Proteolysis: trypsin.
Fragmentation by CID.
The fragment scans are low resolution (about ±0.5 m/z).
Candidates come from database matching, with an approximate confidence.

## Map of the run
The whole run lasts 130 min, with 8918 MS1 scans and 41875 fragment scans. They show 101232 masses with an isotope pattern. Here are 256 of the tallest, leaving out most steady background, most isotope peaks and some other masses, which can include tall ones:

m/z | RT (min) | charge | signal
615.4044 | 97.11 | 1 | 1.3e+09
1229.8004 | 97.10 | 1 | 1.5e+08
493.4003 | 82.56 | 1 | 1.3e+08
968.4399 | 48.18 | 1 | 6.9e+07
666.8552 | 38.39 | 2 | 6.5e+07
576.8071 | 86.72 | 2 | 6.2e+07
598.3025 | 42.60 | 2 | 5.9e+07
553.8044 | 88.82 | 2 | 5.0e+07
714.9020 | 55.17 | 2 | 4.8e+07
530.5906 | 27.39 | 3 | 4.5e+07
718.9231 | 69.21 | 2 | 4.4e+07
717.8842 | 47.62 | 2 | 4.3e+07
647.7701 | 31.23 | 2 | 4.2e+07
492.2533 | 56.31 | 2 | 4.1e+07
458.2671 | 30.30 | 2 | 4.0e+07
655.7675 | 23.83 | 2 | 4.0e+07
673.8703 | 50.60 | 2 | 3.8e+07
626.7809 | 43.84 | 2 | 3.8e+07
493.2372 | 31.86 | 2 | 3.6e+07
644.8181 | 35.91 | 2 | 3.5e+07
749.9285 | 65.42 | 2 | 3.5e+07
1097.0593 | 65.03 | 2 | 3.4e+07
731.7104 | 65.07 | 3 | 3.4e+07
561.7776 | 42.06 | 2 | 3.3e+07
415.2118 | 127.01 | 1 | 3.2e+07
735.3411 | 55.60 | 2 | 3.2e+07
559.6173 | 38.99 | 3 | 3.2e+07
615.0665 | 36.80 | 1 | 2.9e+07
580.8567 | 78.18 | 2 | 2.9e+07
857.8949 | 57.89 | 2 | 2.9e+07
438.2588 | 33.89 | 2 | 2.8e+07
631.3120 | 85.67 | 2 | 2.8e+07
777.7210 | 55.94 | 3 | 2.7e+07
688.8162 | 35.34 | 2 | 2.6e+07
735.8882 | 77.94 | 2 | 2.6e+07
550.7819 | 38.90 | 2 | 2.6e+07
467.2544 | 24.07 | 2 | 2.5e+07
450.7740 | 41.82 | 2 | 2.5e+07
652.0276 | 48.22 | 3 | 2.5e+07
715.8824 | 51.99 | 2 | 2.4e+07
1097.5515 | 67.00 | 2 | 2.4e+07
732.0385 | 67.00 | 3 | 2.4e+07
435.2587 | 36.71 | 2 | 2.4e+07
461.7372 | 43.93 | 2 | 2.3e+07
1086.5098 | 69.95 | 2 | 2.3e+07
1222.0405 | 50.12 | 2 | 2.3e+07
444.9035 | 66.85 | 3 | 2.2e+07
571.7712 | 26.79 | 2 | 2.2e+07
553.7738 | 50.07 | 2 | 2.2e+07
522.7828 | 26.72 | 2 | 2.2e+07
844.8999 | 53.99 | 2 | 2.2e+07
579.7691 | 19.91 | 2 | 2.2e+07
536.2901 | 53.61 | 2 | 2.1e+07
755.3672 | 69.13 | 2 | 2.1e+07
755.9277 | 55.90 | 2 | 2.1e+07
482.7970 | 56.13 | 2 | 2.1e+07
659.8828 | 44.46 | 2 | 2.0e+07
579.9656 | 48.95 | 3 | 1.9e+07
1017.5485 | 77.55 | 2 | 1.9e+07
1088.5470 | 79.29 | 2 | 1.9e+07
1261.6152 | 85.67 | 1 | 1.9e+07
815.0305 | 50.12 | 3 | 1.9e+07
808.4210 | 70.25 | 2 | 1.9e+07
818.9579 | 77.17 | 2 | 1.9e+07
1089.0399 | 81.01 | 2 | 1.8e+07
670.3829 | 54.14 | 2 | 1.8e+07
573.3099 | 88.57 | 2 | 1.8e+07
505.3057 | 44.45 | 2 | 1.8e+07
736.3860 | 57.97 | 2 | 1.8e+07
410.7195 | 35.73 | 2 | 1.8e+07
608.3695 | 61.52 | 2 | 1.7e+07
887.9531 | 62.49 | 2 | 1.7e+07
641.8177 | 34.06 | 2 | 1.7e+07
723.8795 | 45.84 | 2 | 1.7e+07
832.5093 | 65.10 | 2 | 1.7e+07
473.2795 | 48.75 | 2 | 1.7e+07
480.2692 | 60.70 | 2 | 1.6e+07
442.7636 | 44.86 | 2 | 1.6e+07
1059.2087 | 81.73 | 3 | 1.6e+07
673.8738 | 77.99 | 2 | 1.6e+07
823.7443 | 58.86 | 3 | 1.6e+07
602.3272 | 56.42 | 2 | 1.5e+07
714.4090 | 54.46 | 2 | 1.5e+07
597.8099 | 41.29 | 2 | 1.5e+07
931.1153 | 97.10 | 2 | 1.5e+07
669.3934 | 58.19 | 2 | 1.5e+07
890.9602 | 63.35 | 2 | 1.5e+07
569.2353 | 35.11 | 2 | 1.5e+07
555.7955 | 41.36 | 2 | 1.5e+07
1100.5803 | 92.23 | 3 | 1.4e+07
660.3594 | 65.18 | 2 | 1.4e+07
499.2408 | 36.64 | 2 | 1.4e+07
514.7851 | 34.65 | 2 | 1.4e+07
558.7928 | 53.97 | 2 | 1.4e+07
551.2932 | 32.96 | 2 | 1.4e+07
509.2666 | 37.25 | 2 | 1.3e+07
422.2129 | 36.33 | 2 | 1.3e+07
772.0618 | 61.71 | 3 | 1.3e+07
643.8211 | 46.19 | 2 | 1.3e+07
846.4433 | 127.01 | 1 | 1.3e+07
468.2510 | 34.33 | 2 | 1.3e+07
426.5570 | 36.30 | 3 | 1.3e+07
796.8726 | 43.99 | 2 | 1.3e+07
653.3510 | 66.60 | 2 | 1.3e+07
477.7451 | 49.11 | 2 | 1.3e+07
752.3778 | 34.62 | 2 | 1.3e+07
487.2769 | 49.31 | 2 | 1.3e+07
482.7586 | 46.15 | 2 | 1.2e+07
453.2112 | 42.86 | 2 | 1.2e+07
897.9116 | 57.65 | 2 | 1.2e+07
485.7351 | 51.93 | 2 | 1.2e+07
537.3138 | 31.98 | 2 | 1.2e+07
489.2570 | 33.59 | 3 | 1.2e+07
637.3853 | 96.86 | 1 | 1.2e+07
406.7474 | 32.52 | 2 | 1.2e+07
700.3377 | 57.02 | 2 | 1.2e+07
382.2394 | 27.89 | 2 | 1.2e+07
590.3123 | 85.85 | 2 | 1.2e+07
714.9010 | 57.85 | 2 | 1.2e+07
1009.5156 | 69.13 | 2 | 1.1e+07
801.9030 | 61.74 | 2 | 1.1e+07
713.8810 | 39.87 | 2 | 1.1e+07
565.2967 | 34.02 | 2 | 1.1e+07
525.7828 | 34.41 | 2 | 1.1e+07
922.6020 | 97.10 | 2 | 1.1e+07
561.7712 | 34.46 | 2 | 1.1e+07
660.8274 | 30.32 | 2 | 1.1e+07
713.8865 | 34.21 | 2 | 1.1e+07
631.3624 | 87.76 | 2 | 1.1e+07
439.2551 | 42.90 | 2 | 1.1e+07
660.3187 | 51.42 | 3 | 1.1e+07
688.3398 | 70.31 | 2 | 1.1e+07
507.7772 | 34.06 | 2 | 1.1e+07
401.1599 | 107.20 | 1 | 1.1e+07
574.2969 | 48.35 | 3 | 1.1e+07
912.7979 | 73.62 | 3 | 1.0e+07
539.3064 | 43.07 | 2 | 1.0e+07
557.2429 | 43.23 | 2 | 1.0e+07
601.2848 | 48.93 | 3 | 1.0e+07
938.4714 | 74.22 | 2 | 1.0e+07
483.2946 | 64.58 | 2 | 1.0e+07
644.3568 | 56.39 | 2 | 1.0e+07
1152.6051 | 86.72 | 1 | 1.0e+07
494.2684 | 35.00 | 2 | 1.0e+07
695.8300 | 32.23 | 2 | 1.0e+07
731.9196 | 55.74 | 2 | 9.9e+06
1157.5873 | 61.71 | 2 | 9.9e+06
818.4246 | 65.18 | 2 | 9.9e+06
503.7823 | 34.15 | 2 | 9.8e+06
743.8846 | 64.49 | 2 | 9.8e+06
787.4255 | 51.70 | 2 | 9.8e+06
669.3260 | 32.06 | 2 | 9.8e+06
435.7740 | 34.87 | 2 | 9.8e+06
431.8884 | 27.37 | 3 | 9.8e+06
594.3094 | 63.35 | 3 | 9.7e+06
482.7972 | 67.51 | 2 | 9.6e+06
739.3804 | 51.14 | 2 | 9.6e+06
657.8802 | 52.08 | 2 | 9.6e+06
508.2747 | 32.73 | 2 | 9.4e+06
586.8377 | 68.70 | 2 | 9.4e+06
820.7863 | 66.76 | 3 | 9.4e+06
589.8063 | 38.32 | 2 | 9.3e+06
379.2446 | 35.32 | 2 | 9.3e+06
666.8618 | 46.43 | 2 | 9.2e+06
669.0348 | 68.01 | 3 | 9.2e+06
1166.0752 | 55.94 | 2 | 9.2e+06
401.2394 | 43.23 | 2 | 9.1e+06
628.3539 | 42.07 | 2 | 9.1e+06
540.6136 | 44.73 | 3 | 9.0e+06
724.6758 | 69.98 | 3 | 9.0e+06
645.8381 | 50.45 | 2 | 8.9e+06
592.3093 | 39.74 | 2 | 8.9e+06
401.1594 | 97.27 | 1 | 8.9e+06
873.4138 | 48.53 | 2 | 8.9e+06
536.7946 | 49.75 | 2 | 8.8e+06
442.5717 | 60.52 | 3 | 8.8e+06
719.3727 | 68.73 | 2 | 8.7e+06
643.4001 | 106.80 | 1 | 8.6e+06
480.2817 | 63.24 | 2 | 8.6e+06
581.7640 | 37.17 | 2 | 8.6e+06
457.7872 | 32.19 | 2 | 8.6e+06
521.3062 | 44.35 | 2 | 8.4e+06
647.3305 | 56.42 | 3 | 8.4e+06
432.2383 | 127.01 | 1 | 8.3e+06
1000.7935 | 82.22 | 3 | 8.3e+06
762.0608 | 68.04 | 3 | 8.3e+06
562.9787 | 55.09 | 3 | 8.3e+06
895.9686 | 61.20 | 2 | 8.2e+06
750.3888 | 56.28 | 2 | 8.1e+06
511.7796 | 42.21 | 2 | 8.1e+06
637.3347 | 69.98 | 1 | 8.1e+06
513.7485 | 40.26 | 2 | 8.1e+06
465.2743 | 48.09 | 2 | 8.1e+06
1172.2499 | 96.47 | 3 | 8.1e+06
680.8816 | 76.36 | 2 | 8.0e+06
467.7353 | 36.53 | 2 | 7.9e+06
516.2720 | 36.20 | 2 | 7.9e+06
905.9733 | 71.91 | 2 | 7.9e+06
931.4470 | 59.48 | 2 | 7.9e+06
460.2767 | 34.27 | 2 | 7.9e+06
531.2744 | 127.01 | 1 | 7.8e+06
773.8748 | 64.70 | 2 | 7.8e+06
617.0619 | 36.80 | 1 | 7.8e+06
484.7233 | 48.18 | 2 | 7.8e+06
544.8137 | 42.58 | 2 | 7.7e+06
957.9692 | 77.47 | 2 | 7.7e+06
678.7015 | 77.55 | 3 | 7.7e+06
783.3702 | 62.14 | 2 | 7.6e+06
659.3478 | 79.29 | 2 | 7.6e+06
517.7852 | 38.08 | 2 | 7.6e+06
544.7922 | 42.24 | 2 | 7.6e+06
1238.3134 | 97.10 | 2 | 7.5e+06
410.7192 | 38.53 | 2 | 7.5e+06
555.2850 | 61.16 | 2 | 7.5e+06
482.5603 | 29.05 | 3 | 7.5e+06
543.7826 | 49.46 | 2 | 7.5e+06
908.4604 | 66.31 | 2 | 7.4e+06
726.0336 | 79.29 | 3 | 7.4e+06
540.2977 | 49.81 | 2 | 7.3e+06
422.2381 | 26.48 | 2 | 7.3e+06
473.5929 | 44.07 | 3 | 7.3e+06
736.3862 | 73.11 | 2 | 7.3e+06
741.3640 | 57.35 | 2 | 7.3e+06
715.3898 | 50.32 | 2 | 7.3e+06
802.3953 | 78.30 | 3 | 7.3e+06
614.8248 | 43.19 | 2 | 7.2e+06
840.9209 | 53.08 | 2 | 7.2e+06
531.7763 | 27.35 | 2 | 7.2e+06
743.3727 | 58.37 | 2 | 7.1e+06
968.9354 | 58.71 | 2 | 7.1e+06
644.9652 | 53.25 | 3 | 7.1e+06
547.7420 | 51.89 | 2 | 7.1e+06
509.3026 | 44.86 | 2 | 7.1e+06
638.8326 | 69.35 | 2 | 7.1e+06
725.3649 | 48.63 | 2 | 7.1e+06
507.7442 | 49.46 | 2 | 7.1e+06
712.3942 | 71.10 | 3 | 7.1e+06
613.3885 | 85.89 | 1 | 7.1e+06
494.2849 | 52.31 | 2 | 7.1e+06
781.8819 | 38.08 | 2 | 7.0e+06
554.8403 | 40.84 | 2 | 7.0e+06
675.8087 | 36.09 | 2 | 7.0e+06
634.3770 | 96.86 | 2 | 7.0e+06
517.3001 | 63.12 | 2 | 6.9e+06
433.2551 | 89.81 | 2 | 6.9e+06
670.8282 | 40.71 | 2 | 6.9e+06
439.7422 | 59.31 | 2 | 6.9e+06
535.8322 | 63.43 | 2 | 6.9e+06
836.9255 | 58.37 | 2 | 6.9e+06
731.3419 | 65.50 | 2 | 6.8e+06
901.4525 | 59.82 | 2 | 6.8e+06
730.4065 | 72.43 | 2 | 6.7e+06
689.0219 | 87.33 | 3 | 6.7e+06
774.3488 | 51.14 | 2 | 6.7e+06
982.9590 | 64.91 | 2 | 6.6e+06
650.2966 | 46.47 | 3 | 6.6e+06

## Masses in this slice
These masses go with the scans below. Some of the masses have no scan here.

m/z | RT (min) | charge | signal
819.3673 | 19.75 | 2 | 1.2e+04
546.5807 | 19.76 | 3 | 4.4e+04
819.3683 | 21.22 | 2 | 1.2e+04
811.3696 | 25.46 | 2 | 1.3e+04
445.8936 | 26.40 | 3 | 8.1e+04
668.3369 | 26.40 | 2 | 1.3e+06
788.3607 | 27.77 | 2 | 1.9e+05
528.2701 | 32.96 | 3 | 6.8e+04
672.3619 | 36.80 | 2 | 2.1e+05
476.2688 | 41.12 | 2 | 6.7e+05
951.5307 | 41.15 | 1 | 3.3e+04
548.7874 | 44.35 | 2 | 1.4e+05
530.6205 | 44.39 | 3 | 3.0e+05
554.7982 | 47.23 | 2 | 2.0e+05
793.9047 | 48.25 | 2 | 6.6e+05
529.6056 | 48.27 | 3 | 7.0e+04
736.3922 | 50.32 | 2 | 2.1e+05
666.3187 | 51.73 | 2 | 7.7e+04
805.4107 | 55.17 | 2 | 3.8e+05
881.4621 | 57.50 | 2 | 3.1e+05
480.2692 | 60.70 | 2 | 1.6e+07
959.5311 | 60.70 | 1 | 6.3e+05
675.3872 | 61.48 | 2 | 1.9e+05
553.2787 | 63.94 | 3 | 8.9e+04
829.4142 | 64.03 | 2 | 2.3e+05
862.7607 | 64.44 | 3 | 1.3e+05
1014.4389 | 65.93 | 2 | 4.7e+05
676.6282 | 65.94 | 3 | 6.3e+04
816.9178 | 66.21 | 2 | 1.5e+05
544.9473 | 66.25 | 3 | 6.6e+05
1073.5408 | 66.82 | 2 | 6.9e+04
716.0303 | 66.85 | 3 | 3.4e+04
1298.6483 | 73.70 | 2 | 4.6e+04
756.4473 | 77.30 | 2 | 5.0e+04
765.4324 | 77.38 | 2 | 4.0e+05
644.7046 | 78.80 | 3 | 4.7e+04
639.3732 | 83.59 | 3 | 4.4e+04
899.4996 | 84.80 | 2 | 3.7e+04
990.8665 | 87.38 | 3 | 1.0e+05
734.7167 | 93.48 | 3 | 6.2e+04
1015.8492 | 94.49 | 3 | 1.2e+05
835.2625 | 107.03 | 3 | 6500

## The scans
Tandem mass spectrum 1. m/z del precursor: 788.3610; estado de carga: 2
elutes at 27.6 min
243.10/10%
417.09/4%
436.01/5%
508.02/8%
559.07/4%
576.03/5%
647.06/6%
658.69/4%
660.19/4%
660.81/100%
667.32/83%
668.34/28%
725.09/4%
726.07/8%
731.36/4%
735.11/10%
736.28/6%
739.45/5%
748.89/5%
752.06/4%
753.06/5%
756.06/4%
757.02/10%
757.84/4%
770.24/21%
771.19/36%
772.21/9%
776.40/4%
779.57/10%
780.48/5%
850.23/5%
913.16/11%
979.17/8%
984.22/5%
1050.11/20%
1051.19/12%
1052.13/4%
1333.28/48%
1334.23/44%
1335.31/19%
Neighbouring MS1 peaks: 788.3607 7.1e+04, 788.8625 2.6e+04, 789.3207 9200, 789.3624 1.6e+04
Peak labels: 667.32 y13++; 1333.28 y13; 1334.23 y13 13C; 1050.11 y10; 1051.19 y10 13C; 735.11 y7; 726.07 b7; 508.02 b5-H2O; 979.17 y9; 736.28 y7 13C; 436.01 y4; 850.23 y8; 731.36 y14++; 660.19 y6-H2O
Top hit: NQPSVAEN[+0.9840]GEISDSK
Confidence in the match: 0.85
Next best: something unlisted - 0.15

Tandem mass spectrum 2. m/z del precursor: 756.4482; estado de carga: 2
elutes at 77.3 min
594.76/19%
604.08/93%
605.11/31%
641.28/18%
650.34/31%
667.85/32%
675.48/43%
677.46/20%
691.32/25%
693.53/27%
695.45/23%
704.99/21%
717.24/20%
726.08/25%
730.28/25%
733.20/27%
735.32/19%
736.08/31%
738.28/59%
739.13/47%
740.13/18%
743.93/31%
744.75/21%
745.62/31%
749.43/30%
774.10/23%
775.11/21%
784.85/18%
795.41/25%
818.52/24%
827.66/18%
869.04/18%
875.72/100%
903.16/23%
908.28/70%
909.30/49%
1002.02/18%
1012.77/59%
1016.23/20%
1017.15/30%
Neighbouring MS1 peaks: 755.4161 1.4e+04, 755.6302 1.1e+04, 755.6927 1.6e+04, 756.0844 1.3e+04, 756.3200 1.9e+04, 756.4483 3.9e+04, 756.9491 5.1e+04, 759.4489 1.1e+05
Peak labels: 604.08 y5; 908.28 b9; 738.28 b7; 909.30 b9 13C; 605.11 y5 13C; 650.34 y12++; 795.41 b8; 774.10 y7; 903.16 y8; 1016.23 y9; 717.24 y6
Top hit: VILGLLEGLPTMQK
Confidence in the match: 0.90

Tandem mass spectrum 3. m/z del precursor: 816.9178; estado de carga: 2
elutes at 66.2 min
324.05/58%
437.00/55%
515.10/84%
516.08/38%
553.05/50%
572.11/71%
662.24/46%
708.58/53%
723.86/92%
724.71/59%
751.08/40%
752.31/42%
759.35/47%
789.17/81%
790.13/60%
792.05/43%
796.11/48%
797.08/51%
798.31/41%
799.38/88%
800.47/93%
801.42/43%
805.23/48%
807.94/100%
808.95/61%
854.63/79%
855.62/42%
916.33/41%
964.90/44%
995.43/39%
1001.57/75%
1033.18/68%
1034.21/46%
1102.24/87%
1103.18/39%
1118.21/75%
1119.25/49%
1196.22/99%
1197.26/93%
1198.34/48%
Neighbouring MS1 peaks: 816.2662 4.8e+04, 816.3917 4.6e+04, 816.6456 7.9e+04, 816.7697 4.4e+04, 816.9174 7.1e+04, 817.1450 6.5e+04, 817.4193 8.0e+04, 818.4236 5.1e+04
Peak labels: 807.94 parent-H2O++; 1196.22 y10; 1197.26 y10 13C; 723.86 y12++; 515.10 y5; 1118.21 b9; 1033.18 y9; 324.05 b3; 437.00 b4; 1119.25 b9 13C; 759.35 y13++; 1034.21 y9 13C; 516.08 y5 13C
Top hit: DAHIYEFELPGLTK
Confidence in the match: 0.90

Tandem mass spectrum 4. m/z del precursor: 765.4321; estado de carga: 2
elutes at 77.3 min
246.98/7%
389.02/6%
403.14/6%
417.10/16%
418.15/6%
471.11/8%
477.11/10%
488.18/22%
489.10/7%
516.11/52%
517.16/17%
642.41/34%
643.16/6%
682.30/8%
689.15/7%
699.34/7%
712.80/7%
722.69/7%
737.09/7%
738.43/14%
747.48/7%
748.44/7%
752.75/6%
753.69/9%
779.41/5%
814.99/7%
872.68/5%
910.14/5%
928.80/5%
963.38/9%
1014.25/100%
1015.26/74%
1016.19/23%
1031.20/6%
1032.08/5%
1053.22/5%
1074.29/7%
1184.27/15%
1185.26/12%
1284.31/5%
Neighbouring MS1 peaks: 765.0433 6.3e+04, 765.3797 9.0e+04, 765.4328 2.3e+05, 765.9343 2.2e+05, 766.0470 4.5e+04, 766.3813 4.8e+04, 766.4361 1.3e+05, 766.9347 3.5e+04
Peak labels: 1014.25 y10; 1015.26 y10 13C; 516.11 b5; 642.41 y13++; 488.18 a5; 517.16 b5 13C; 1184.27 y12; 1185.26 y12 13C; 477.11 y5; 246.98 b2; 689.15 y7; 403.14 b4
Top hit: VFVGLPLDVLSEGGK
Confidence in the match: 0.90

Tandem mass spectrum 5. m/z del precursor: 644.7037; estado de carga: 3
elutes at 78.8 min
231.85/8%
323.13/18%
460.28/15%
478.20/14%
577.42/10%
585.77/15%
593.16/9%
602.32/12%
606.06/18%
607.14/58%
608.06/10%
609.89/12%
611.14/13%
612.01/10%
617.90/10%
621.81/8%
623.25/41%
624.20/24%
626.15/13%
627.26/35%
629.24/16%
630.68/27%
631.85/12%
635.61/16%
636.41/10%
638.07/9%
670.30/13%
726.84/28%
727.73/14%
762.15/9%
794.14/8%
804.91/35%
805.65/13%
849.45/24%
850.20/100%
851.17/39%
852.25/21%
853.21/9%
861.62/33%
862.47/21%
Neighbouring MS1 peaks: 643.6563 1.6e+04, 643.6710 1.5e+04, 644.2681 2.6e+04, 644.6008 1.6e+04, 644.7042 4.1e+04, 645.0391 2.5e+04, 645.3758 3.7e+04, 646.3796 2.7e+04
Peak labels: 607.14 y17+++; 804.91 y15++; 861.62 y16++; 726.84 y13++; 670.30 y12++
Top hit: LPLGVIGSPLEM[+15.9949]ILQHAK
Confidence in the match: 0.60
Next best: something unlisted - 0.40

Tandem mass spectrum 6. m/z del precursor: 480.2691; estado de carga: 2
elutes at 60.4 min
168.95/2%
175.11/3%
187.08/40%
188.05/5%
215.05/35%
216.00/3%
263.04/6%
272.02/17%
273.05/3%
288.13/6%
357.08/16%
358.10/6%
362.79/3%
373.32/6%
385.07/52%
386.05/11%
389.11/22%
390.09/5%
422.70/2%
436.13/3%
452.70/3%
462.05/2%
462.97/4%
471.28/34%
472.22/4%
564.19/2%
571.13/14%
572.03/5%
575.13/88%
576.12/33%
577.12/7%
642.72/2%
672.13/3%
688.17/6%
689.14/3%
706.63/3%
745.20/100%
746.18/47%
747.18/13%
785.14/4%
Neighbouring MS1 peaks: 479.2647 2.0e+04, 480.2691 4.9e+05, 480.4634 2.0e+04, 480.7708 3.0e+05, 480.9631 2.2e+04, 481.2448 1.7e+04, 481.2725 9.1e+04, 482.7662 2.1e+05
Peak labels: 745.20 y6; 575.13 y4; 385.07 b4; 746.18 y6 13C; 187.08 a2; 215.05 b2; 471.28 parent-H2O++; 576.12 y4 13C; 389.11 y3; 272.02 b3; 357.08 a4; 571.13 b5; 386.05 b4 13C; 373.32 y6++; 688.17 y5; 572.03 b5 13C; 390.09 y3 13C; 785.14 b7; 672.13 b6; 175.11 y1; 422.70 y7++
Top hit: DVGLWTLR
Confidence in the match: 0.99

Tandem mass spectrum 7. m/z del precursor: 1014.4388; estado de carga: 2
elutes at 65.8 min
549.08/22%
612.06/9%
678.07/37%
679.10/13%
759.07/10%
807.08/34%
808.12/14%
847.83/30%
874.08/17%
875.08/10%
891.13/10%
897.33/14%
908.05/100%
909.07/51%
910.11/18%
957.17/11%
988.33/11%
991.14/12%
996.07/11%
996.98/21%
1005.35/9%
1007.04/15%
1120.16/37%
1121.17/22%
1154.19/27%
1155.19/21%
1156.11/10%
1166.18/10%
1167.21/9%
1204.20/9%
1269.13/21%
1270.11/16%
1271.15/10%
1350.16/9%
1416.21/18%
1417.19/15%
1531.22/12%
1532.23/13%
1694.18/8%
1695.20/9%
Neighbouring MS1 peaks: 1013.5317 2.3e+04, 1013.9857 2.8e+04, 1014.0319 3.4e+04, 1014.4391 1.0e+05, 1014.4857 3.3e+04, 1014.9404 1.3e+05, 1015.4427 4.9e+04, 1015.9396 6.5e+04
Peak labels: 908.05 y7; 909.07 y7 13C; 1120.16 b9; 678.07 y5; 807.08 y6; 847.83 y13++; 1154.19 y9; 1121.17 b9 13C; 549.08 y4; 1269.13 y10; 1155.19 y9 13C; 1416.21 y11; 874.08 b7; 1270.11 y10 13C; 1417.19 y11 13C; 1007.04 y8; 808.12 y6 13C; 897.33 y14++; 1532.23 y12 13C; 679.10 y5 13C; 1531.22 y12; 759.07 b6; 891.13 y7-NH3; 875.08 b7 13C; 612.06 b5; 1005.35 parent-H2O++; 1350.16 b11
Top hit: YAVYDFDFVTEENC[+57.0215]QK
Confidence in the match: 0.99

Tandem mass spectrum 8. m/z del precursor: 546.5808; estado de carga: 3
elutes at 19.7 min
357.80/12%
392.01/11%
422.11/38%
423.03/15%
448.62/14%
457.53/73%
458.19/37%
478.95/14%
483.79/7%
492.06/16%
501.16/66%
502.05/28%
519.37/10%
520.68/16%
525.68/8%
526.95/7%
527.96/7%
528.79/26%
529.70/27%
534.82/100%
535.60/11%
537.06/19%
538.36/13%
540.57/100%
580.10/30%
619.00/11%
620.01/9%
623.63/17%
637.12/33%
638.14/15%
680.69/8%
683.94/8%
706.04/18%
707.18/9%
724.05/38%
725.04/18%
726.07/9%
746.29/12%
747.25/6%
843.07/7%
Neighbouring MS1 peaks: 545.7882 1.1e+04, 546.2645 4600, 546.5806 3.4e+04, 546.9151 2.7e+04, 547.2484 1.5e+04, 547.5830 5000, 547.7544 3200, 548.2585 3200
Peak labels: 540.57 parent-H2O+++; 457.53 b9++; 501.16 b10++; 422.11 b8++; 724.05 y7; 637.12 y6; 580.10 y5; 529.70 b11++; 706.04 y7-H2O; 725.04 y7 13C; 623.63 b13++; 520.68 b11-H2O++; 492.06 b5-H2O or b10-H2O++; 638.14 y6 13C; 478.95 y4; 448.62 b9-H2O++; 357.80 b7++; 746.29 b15++; 392.01 y3; 707.18 y7-H2O 13C; 680.69 b14++; 526.95 y10-H2O++; 843.07 b8
Top hit: HISTAGM[+15.9949]EASGTSNMK
Confidence in the match: 0.99

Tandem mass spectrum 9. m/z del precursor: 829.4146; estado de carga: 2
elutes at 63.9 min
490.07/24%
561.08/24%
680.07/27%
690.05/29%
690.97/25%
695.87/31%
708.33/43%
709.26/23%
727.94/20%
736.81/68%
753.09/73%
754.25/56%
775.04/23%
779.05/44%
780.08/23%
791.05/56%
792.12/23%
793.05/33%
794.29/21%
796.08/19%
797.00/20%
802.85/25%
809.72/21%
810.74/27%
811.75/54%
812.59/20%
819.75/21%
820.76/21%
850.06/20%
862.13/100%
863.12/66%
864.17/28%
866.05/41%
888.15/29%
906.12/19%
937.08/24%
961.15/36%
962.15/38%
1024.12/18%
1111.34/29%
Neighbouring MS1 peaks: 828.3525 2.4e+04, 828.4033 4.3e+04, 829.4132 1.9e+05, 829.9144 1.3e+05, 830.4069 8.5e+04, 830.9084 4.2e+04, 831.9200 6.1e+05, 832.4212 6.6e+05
Peak labels: 862.13 y8; 736.81 y14++; 863.12 y8 13C; 791.05 y7; 708.33 y13++; 961.15 y9; 690.05 y6; 680.07 b7-NH3; 561.08 y5; 490.07 y4; 792.12 y7 13C; 850.06 b9-NH3; 796.08 b8
Top hit: NAGPEDLVATEAMLAR
Confidence in the match: 0.99

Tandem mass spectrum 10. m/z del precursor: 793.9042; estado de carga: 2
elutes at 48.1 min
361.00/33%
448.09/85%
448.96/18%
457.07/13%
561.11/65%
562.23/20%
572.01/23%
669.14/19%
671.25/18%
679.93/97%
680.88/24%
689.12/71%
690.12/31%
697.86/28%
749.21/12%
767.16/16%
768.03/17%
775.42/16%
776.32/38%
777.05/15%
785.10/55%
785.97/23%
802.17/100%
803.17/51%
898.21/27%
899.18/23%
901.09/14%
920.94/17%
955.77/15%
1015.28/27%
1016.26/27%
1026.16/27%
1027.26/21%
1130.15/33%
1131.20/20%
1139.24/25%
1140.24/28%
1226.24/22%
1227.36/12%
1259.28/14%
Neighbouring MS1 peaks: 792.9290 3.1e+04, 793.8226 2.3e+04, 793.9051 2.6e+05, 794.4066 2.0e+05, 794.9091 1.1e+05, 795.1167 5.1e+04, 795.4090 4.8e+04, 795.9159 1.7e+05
Peak labels: 679.93 y13++; 448.09 y4; 561.11 y5; 1130.15 y11; 361.00 y3; 1015.28 y10; 1026.16 b10; 1139.24 b11; 572.01 b5; 1226.24 b12; 1027.26 b10 13C; 562.23 y5 13C; 1131.20 y11 13C; 448.96 y4 13C; 1259.28 y12; 457.07 b4; 1227.36 b12 13C
Top hit: VEVEDGNVLAISGER
Confidence in the match: 0.99

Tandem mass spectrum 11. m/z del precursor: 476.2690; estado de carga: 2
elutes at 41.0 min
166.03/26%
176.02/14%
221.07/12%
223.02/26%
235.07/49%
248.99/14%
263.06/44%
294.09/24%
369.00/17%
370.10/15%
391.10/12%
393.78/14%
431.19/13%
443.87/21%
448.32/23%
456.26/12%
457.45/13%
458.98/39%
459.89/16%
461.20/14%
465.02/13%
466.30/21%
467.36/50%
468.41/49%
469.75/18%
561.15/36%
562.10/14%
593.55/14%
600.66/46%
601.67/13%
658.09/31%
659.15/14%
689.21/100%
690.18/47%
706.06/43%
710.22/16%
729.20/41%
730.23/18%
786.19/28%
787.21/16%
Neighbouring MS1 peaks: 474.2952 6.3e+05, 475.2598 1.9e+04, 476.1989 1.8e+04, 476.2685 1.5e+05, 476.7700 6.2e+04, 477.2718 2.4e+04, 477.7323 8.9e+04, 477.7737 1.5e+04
Peak labels: 689.21 y7; 467.36 parent-H2O++; 235.07 a2; 690.18 y7 13C; 263.06 b2; 729.20 b7; 561.15 y6; 658.09 b6; 786.19 b8; 166.03 y1; 223.02 y2; 294.09 y3; 730.23 b7 13C; 787.21 b8 13C; 393.78 b8++; 659.15 b6 13C; 562.10 y6 13C; 391.10 b3
Top hit: YVKPAVAGF
Confidence in the match: 0.98

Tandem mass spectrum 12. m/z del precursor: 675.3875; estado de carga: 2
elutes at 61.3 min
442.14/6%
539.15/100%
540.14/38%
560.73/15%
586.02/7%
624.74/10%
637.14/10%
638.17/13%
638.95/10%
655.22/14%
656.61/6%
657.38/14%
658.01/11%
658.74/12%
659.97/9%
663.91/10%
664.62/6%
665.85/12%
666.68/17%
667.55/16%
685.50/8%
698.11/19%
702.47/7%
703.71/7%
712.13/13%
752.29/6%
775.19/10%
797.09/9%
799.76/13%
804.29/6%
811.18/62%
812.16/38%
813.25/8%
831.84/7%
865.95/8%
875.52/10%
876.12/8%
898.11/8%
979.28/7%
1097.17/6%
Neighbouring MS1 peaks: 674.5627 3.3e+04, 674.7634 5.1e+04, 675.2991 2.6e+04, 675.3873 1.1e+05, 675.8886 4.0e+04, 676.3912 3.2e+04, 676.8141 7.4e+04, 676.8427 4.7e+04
Peak labels: 539.15 y5; 811.18 b8; 540.14 y5 13C; 812.16 b8 13C; 712.13 b7; 638.17 y6; 979.28 y9; 442.14 y4
Top hit: DGVVLDLVPPPTK
Confidence in the match: 0.90

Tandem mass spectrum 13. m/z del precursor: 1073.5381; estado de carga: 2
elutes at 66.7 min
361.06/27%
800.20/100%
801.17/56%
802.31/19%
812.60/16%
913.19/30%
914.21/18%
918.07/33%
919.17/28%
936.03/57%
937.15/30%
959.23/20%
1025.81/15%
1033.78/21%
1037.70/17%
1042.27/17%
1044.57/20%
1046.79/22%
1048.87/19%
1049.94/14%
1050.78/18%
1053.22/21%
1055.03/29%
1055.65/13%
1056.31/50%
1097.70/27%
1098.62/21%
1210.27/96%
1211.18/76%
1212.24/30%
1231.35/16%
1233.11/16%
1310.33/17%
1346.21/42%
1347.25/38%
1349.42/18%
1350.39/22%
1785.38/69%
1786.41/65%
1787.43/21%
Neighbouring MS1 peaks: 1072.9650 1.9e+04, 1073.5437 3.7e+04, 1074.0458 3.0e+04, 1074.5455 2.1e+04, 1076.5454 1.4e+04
Peak labels: 800.20 y7; 1210.27 y11; 1211.18 y11 13C; 936.03 b8; 801.17 y7 13C; 1346.21 b12; 1347.25 b12 13C; 918.07 b8-H2O; 913.19 y8; 937.15 b8 13C; 361.06 y3; 914.21 y8 13C; 1042.27 y9; 1233.11 b11
Top hit: YLQETSDVPAELPTKLPNM
Confidence in the match: 0.90

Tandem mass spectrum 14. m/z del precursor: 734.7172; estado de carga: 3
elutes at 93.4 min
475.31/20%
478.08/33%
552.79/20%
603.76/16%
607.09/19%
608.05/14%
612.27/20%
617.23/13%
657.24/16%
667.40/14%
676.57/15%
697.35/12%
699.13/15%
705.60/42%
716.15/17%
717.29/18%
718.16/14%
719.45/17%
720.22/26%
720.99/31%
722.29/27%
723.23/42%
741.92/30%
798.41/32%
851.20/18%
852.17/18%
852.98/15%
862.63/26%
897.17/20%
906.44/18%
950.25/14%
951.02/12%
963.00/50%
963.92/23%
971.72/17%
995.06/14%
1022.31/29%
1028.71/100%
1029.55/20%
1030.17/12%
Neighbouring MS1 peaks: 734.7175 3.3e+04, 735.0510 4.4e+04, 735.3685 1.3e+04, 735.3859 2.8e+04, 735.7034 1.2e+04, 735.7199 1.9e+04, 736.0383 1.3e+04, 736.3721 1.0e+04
Peak labels: 1028.71 b19++; 963.00 b18-H2O++; 478.08 y4; 798.41 b15++; 741.92 b14++; 720.22 y6; 612.27 b12++; 552.79 b11-H2O++; 607.09 y5; 851.20 y7; 906.44 b17++; 971.72 b18++; 676.57 y12++ or b13++; 950.25 b9
Top hit: C[+57.0215]N[-17.0265]LVGKPVVTATQMLESMIK
Confidence in the match: 0.50
Next best: C[+57.0215]NLVGKPVVTATQ[-17.0265]MLESMIK - 0.05; something unlisted - 0.45

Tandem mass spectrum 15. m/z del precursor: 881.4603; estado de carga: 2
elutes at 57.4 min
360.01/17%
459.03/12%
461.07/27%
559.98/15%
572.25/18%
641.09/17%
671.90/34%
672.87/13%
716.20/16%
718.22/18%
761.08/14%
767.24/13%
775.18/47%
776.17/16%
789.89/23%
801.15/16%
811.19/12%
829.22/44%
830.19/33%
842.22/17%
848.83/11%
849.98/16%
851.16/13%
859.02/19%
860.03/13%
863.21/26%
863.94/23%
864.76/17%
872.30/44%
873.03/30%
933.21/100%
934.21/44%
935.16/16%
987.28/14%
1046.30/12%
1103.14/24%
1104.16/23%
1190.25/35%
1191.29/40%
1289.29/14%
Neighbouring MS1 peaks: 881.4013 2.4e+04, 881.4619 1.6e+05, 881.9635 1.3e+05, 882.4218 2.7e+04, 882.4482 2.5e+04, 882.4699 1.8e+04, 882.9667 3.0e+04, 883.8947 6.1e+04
Peak labels: 933.21 y11; 775.18 y9; 872.30 parent-H2O++; 934.21 y11 13C; 829.22 b8; 1190.25 y14; 461.07 y5; 572.25 b5; 718.22 y8; 360.01 y4 or b3; 641.09 b6-H2O; 776.17 y9 13C; 716.20 b7; 987.28 b10; 767.24 y17++; 811.19 b8-H2O; 1046.30 y12
Top hit: IDMLVSGIGTGGTVTGAGR
Confidence in the match: 0.99

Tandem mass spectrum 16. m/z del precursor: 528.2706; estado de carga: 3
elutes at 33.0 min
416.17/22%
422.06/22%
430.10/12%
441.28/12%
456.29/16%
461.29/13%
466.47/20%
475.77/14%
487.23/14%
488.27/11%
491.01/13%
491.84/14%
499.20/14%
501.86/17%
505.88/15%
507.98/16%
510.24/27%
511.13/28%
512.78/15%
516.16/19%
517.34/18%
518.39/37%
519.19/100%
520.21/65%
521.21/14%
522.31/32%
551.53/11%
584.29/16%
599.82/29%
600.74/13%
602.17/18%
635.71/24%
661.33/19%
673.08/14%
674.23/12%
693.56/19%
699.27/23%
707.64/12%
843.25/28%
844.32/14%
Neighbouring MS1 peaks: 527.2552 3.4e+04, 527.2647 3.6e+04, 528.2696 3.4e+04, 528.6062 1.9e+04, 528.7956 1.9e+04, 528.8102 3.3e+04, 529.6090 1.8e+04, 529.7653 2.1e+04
Peak labels: 522.31 parent-H2O+++; 843.25 y8; 422.06 y8++; 416.17 y3; 602.17 y5; 584.29 b11++ or y5-H2O; 487.23 y4; 673.08 y6; 844.32 y8 13C
Top hit: YVNHPEAVADAIQR
Confidence in the match: 0.90

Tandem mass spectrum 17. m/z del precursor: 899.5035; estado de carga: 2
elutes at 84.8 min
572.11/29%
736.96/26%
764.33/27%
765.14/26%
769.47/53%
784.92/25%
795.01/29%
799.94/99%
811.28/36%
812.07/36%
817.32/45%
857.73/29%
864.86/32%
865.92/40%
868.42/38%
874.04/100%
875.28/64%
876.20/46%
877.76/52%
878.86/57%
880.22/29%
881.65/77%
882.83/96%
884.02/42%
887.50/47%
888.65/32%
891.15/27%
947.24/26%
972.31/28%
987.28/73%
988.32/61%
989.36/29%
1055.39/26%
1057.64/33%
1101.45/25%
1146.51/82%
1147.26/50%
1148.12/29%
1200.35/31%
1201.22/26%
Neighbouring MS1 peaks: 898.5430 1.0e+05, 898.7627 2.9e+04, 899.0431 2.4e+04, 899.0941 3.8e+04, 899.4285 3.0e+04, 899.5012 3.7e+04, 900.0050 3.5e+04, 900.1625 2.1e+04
Peak labels: 874.04 y8; 799.94 y15++; 987.28 y9; 817.32 y7; 811.28 b8; 1200.35 y11; 572.11 y5-NH3; 1201.22 y11 13C
Top hit: AQLGDLNVLGDITLLDK
Confidence in the match: 0.90

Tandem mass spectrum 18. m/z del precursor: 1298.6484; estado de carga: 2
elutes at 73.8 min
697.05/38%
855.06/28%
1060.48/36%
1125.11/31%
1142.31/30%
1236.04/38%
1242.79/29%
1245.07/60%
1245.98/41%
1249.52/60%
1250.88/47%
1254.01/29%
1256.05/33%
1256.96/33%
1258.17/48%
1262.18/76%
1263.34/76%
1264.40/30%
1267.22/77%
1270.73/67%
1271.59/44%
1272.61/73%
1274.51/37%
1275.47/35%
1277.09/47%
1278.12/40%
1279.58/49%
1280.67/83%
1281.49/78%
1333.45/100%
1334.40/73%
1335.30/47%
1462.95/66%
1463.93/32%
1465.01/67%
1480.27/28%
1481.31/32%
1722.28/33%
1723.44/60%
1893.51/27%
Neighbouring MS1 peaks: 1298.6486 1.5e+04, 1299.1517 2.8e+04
Peak labels: nothing assigned
Top hit: not identified

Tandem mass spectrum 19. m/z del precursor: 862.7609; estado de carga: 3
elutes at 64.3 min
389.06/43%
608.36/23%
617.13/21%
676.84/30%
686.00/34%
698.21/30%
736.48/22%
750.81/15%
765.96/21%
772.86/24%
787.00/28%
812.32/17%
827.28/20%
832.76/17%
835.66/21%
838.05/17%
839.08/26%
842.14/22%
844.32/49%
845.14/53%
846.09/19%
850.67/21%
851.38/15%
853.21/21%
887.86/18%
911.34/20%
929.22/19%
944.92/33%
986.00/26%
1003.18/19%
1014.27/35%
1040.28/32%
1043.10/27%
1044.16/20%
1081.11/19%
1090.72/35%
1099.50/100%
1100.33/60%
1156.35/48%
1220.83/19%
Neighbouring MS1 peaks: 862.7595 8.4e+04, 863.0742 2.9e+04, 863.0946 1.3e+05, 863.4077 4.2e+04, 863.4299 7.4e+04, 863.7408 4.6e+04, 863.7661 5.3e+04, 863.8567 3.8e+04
Peak labels: 1099.50 b21++; 844.32 b16++; 1156.35 b22++; 389.06 y3; 1014.27 y9; 686.00 b13++; 944.92 b18++; 676.84 b13-H2O++; 698.21 y6; 787.00 b15++; 736.48 b14++; 765.96 y13++; 827.28 b8; 1220.83 b23++; 887.86 b17++; 812.32 y7
Top hit: GHGM[+15.9949]LAPFTAGWQTTDSNPLVIEK
Confidence in the match: 0.90

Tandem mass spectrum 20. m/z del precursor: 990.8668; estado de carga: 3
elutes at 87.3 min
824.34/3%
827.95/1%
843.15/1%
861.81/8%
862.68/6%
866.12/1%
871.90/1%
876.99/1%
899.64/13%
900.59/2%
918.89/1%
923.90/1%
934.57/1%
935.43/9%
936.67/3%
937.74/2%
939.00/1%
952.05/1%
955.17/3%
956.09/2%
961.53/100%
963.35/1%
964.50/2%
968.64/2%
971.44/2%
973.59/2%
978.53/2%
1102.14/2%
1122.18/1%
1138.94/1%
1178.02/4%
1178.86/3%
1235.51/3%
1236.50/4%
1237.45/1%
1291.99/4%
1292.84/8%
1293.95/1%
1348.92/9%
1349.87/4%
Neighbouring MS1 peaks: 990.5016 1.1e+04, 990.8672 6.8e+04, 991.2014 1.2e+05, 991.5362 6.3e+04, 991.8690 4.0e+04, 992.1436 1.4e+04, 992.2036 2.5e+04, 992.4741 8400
Peak labels: 961.53 b28+++; 899.64 b26+++; 935.43 b19++; 1348.92 b26++; 861.81 b25+++ or b18-H2O++
Top hit: ELAAKPDVDGFLVGGASLKPEFIDIINAA
Confidence in the match: 0.75
Next best: something unlisted - 0.25

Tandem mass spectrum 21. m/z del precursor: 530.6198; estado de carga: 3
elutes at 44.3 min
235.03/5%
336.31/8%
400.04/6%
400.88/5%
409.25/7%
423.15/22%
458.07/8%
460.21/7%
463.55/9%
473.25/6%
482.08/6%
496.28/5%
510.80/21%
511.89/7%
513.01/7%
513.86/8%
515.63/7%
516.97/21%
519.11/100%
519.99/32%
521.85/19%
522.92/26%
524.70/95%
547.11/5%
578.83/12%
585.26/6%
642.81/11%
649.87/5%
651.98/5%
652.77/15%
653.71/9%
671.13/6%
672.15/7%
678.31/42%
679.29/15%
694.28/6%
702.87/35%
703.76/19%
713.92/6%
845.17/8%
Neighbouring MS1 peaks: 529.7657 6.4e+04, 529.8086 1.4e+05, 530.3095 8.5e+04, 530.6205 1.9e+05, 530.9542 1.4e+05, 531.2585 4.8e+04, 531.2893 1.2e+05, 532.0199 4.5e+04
Peak labels: nothing assigned
Top hit: unassigned

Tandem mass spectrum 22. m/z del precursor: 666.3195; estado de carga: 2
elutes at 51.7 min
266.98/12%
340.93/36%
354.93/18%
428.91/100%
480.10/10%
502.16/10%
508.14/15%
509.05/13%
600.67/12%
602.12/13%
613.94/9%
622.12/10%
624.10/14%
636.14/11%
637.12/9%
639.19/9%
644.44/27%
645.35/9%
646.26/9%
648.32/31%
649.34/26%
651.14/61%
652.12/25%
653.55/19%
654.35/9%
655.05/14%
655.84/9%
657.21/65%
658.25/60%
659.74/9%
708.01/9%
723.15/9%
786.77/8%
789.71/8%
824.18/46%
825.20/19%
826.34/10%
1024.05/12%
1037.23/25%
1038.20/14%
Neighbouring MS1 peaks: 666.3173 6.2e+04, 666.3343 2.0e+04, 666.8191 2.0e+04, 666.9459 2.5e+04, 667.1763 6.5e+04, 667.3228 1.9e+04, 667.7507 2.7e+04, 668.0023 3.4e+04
Peak labels: 657.21 parent-H2O++; 824.18 y7; 1037.23 y10; 825.20 y7 13C; 508.14 b5; 624.10 y5; 1038.20 y10 13C; 509.05 y4; 600.67 y11++; 266.98 a2; 480.10 a5; 708.01 b7
Top hit: MYGGVSLDSFQK
Confidence in the match: 0.90

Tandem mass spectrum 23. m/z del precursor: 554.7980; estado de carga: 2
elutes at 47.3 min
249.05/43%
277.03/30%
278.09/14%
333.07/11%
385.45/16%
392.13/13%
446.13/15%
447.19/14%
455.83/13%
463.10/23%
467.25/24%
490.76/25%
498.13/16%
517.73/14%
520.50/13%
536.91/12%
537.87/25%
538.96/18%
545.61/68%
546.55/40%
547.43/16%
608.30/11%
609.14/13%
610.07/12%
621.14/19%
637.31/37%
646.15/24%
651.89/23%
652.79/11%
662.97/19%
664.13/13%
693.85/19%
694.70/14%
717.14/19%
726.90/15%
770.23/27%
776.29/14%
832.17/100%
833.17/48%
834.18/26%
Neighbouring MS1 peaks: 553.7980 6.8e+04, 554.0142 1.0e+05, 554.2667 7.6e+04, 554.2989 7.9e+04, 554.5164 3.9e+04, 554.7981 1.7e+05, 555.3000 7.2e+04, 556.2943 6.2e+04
Peak labels: 832.17 y8; 545.61 parent-H2O++; 833.17 y8 13C; 249.05 a2; 277.03 b2; 646.15 y6; 463.10 b4; 717.14 y7; 662.97 b6; 498.13 y9++; 446.13 y4; 776.29 b7; 392.13 b3; 333.07 y3
Top hit: LYDASLLEGK
Confidence in the match: 0.99

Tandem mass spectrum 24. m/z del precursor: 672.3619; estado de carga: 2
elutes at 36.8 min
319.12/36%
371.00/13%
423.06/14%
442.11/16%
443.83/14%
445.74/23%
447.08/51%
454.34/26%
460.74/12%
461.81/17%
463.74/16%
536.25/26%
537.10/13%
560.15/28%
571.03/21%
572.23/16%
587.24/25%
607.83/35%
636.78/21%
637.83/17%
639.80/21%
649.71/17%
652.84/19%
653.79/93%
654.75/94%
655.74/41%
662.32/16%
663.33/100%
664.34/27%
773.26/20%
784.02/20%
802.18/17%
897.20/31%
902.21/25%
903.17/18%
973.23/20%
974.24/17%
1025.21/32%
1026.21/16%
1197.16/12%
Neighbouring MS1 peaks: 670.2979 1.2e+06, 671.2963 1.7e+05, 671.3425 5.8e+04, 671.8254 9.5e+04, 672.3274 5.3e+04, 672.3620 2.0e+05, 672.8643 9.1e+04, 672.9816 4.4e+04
Peak labels: 663.33 parent-H2O++; 447.08 y4; 319.12 y3; 1025.21 b10; 897.20 b9; 560.15 y5; 902.21 y8; 587.24 y11++; 571.03 b6; 773.26 y7; 784.02 b8; 973.23 y9; 903.17 y8 13C; 1026.21 b10 13C; 442.11 b5; 371.00 b4
Top hit: VAEAAENVLQTAK
Confidence in the match: 0.99

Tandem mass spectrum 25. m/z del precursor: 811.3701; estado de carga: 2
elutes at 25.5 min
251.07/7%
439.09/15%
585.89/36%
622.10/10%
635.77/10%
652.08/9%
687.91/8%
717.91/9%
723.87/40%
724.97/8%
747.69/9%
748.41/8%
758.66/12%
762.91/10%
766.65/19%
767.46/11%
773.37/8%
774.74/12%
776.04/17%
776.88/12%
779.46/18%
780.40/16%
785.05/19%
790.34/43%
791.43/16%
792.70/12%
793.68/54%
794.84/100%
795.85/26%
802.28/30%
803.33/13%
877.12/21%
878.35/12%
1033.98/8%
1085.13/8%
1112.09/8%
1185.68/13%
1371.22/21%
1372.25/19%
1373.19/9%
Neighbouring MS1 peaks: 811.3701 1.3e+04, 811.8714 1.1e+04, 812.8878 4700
Peak labels: 723.87 y7; 802.28 parent-H2O++; 1371.22 y14; 1372.25 y14 13C; 439.09 b4; 1112.09 y11; 724.97 y7 13C; 251.07 b2
Top hit: HISTAGMEASGTSNMK
Confidence in the match: 0.55
Next best: something unlisted - 0.45

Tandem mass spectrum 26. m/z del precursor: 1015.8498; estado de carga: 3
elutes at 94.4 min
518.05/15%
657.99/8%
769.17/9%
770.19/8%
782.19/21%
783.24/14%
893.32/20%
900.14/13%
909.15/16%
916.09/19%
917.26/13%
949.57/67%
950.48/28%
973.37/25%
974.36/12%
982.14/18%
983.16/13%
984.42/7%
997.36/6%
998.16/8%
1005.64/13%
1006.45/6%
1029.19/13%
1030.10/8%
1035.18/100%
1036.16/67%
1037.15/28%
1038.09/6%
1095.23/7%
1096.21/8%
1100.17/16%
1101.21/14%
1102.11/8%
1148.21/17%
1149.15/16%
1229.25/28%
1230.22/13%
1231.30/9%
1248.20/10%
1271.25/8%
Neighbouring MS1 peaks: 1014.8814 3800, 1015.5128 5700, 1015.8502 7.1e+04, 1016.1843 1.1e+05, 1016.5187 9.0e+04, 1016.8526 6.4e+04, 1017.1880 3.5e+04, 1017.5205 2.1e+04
Peak labels: 1035.18 y9; 1036.16 y9 13C; 949.57 b20++; 1229.25 b12; 973.37 y19++; 916.09 b9; 1148.21 y10; 909.15 y18++; 1100.17 b11; 518.05 y9++; 1005.64 b21++; 917.26 b9 13C; 1230.22 b12 13C; 1029.19 b10; 769.17 b8; 1030.10 b10 13C
Top hit: EGPETIAAFIAEPVMGAGGVIPPPATYFDK
Confidence in the match: 0.60
Next best: something unlisted - 0.40

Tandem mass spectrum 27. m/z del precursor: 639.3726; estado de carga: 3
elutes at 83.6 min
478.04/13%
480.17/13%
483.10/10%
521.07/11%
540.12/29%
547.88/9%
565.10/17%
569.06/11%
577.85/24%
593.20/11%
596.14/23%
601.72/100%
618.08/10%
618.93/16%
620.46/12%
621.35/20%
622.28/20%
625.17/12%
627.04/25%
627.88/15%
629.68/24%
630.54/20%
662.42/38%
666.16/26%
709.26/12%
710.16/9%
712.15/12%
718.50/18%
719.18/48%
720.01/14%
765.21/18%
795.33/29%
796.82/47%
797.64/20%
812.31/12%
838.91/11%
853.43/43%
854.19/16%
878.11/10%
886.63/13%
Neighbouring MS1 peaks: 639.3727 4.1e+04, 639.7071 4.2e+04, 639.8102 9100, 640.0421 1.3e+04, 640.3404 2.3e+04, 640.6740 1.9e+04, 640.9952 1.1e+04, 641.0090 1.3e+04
Peak labels: 601.72 y17+++; 719.18 y13++; 796.82 y15++; 853.43 y16++; 662.42 y12++; 480.17 b5; 483.10 y4
Top hit: LPLGVIGSPLEMILQHAK
Confidence in the match: 0.90

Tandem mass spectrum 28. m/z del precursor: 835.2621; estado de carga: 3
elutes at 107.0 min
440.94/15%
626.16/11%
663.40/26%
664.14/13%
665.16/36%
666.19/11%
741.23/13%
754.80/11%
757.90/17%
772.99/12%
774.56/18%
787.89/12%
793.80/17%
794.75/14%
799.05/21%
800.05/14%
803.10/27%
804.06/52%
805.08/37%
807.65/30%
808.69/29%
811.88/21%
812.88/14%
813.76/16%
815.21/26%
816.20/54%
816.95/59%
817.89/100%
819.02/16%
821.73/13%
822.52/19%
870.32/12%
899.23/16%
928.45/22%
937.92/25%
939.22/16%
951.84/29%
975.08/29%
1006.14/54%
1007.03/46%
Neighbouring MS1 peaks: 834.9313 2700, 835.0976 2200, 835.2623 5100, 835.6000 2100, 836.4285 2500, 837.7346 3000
Peak labels: nothing assigned
Top hit: unknown

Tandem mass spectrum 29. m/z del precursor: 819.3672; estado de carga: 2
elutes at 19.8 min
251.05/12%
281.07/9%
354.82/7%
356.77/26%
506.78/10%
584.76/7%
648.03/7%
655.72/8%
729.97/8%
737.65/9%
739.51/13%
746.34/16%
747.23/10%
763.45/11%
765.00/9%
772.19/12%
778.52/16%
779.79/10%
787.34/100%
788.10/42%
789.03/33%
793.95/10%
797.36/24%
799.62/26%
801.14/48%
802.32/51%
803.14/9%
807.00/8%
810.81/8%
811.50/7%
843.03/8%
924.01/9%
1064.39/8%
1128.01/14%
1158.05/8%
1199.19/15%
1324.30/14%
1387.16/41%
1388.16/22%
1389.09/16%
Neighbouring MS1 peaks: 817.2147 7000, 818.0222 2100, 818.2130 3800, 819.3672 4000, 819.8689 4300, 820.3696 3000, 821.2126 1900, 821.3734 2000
Peak labels: 1387.16 y14; 1388.16 y14 13C; 746.34 b15++; 1199.19 y12; 1128.01 y11; 251.05 b2; 924.01 y9; 843.03 b8
Top hit: HISTAGM[+15.9949]EASGTSNMK
Confidence in the match: 0.60
Next best: HISTAGMEASGTSNM[+15.9949]K - 0.20; something unlisted - 0.20

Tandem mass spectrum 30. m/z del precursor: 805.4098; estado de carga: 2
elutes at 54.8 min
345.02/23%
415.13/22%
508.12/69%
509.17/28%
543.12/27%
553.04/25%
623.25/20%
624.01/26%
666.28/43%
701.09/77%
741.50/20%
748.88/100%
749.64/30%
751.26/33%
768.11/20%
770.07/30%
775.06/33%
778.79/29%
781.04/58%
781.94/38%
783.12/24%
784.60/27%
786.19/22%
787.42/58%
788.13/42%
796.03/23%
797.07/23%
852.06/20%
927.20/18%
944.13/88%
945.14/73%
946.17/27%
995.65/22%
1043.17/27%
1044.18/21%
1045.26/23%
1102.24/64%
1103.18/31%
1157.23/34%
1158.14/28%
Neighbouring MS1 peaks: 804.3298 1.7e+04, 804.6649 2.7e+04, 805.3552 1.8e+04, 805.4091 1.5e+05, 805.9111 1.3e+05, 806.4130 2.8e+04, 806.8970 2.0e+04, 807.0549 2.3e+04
Peak labels: 748.88 y13++; 944.13 y8; 508.12 y4; 1102.24 b10; 781.04 y7; 666.28 b6; 781.94 y7 13C; 1157.23 y10; 1103.18 b10 13C; 1158.14 y10 13C; 509.17 y4 13C; 1043.17 y9; 345.02 y3; 796.03 parent-H2O++; 1044.18 y9 13C; 623.25 y5; 927.20 y8-NH3
Top hit: LPELNVYGTDYPTK
Confidence in the match: 0.99

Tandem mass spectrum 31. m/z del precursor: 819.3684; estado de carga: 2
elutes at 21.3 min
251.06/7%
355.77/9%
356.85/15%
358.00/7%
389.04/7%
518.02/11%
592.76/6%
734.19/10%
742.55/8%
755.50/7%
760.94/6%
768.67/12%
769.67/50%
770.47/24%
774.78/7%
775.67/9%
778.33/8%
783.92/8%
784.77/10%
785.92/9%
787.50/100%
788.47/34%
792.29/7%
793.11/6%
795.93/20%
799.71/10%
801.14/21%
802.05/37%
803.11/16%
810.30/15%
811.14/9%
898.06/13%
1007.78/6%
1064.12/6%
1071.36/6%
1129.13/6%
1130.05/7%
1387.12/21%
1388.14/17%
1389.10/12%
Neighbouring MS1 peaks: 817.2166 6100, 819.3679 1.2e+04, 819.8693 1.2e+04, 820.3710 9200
Peak labels: 1387.12 y14; 1388.14 y14 13C; 810.30 parent-H2O++; 898.06 b9; 251.06 b2; 1071.36 y10
Top hit: HISTAGMEASGTSNM[+15.9949]K
Confidence in the match: 0.30
Next best: HISTAGM[+15.9949]EASGTSNMK - 0.10; something unlisted - 0.60

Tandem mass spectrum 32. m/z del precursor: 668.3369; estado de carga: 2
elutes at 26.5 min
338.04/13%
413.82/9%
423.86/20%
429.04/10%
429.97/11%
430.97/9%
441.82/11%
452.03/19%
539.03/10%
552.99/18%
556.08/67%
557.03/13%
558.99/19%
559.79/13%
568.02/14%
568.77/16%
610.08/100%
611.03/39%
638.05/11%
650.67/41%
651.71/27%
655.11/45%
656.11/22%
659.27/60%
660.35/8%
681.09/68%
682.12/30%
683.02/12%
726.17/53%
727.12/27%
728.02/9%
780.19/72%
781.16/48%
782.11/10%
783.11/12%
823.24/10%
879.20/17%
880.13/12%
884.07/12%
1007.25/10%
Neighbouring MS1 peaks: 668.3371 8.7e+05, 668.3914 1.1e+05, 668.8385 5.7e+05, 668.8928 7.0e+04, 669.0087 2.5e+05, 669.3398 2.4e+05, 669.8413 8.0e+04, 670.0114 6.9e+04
Peak labels: 610.08 y5; 780.19 y7; 681.09 y6; 556.08 b5; 659.27 parent-H2O++; 726.17 b7; 655.11 b6; 611.03 y5 13C; 682.12 y6 13C; 727.12 b7 13C; 656.11 b6 13C; 452.03 y3; 552.99 y4; 879.20 y8; 568.02 y10++; 557.03 b5 13C; 338.04 y2; 783.11 b8; 880.13 y8 13C; 638.05 b6-NH3; 429.04 a4; 1007.25 y9; 539.03 b5-NH3
Top hit: AEQQVVAGTNYR
Confidence in the match: 0.99

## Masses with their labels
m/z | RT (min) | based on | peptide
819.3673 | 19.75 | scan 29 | HISTAGM[+15.9949]EASGTSNMK (site uncertain)
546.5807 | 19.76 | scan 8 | HISTAGM[+15.9949]EASGTSNMK
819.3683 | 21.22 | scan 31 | HISTAGMEASGTSNM[+15.9949]K (only a guess)
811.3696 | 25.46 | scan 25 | HISTAGMEASGTSNMK (uncertain)
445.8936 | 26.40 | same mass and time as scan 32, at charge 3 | AEQQVVAGTNYR
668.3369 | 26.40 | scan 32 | AEQQVVAGTNYR
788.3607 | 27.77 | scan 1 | NQPSVAEN[+0.9840]GEISDSK
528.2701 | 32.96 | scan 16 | YVNHPEAVADAIQR
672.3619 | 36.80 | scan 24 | VAEAAENVLQTAK
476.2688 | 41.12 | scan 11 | YVKPAVAGF
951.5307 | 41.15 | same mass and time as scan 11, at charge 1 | YVKPAVAGF
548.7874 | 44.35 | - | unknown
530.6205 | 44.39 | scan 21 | unknown
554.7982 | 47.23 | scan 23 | LYDASLLEGK
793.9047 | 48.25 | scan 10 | VEVEDGNVLAISGER
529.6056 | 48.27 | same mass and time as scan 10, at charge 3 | VEVEDGNVLAISGER
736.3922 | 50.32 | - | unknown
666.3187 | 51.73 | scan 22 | MYGGVSLDSFQK
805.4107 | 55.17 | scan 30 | LPELNVYGTDYPTK
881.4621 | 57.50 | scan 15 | IDMLVSGIGTGGTVTGAGR
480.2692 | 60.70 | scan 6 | DVGLWTLR
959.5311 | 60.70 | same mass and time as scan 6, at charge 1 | DVGLWTLR
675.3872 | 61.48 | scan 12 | DGVVLDLVPPPTK
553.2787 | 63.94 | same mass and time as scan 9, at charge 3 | NAGPEDLVATEAMLAR
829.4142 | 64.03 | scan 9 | NAGPEDLVATEAMLAR
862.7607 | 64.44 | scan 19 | GHGM[+15.9949]LAPFTAGWQTTDSNPLVIEK
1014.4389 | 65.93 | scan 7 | YAVYDFDFVTEENC[+57.0215]QK
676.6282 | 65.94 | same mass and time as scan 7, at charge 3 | YAVYDFDFVTEENC[+57.0215]QK
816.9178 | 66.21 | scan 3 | DAHIYEFELPGLTK
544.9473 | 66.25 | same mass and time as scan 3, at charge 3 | DAHIYEFELPGLTK
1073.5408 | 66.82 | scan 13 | YLQETSDVPAELPTKLPNM
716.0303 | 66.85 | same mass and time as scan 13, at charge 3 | YLQETSDVPAELPTKLPNM
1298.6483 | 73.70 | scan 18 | unknown
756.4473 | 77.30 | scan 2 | VILGLLEGLPTMQK
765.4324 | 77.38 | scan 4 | VFVGLPLDVLSEGGK
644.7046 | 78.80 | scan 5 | LPLGVIGSPLEM[+15.9949]ILQHAK (uncertain)
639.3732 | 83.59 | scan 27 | LPLGVIGSPLEMILQHAK
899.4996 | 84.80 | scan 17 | AQLGDLNVLGDITLLDK
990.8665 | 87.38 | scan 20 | ELAAKPDVDGFLVGGASLKPEFIDIINAA (uncertain)
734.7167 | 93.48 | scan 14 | C[+57.0215]N[-17.0265]LVGKPVVTATQMLESMIK (uncertain)
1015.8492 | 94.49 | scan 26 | EGPETIAAFIAEPVMGAGGVIPPPATYFDK (uncertain)
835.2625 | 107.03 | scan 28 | unknown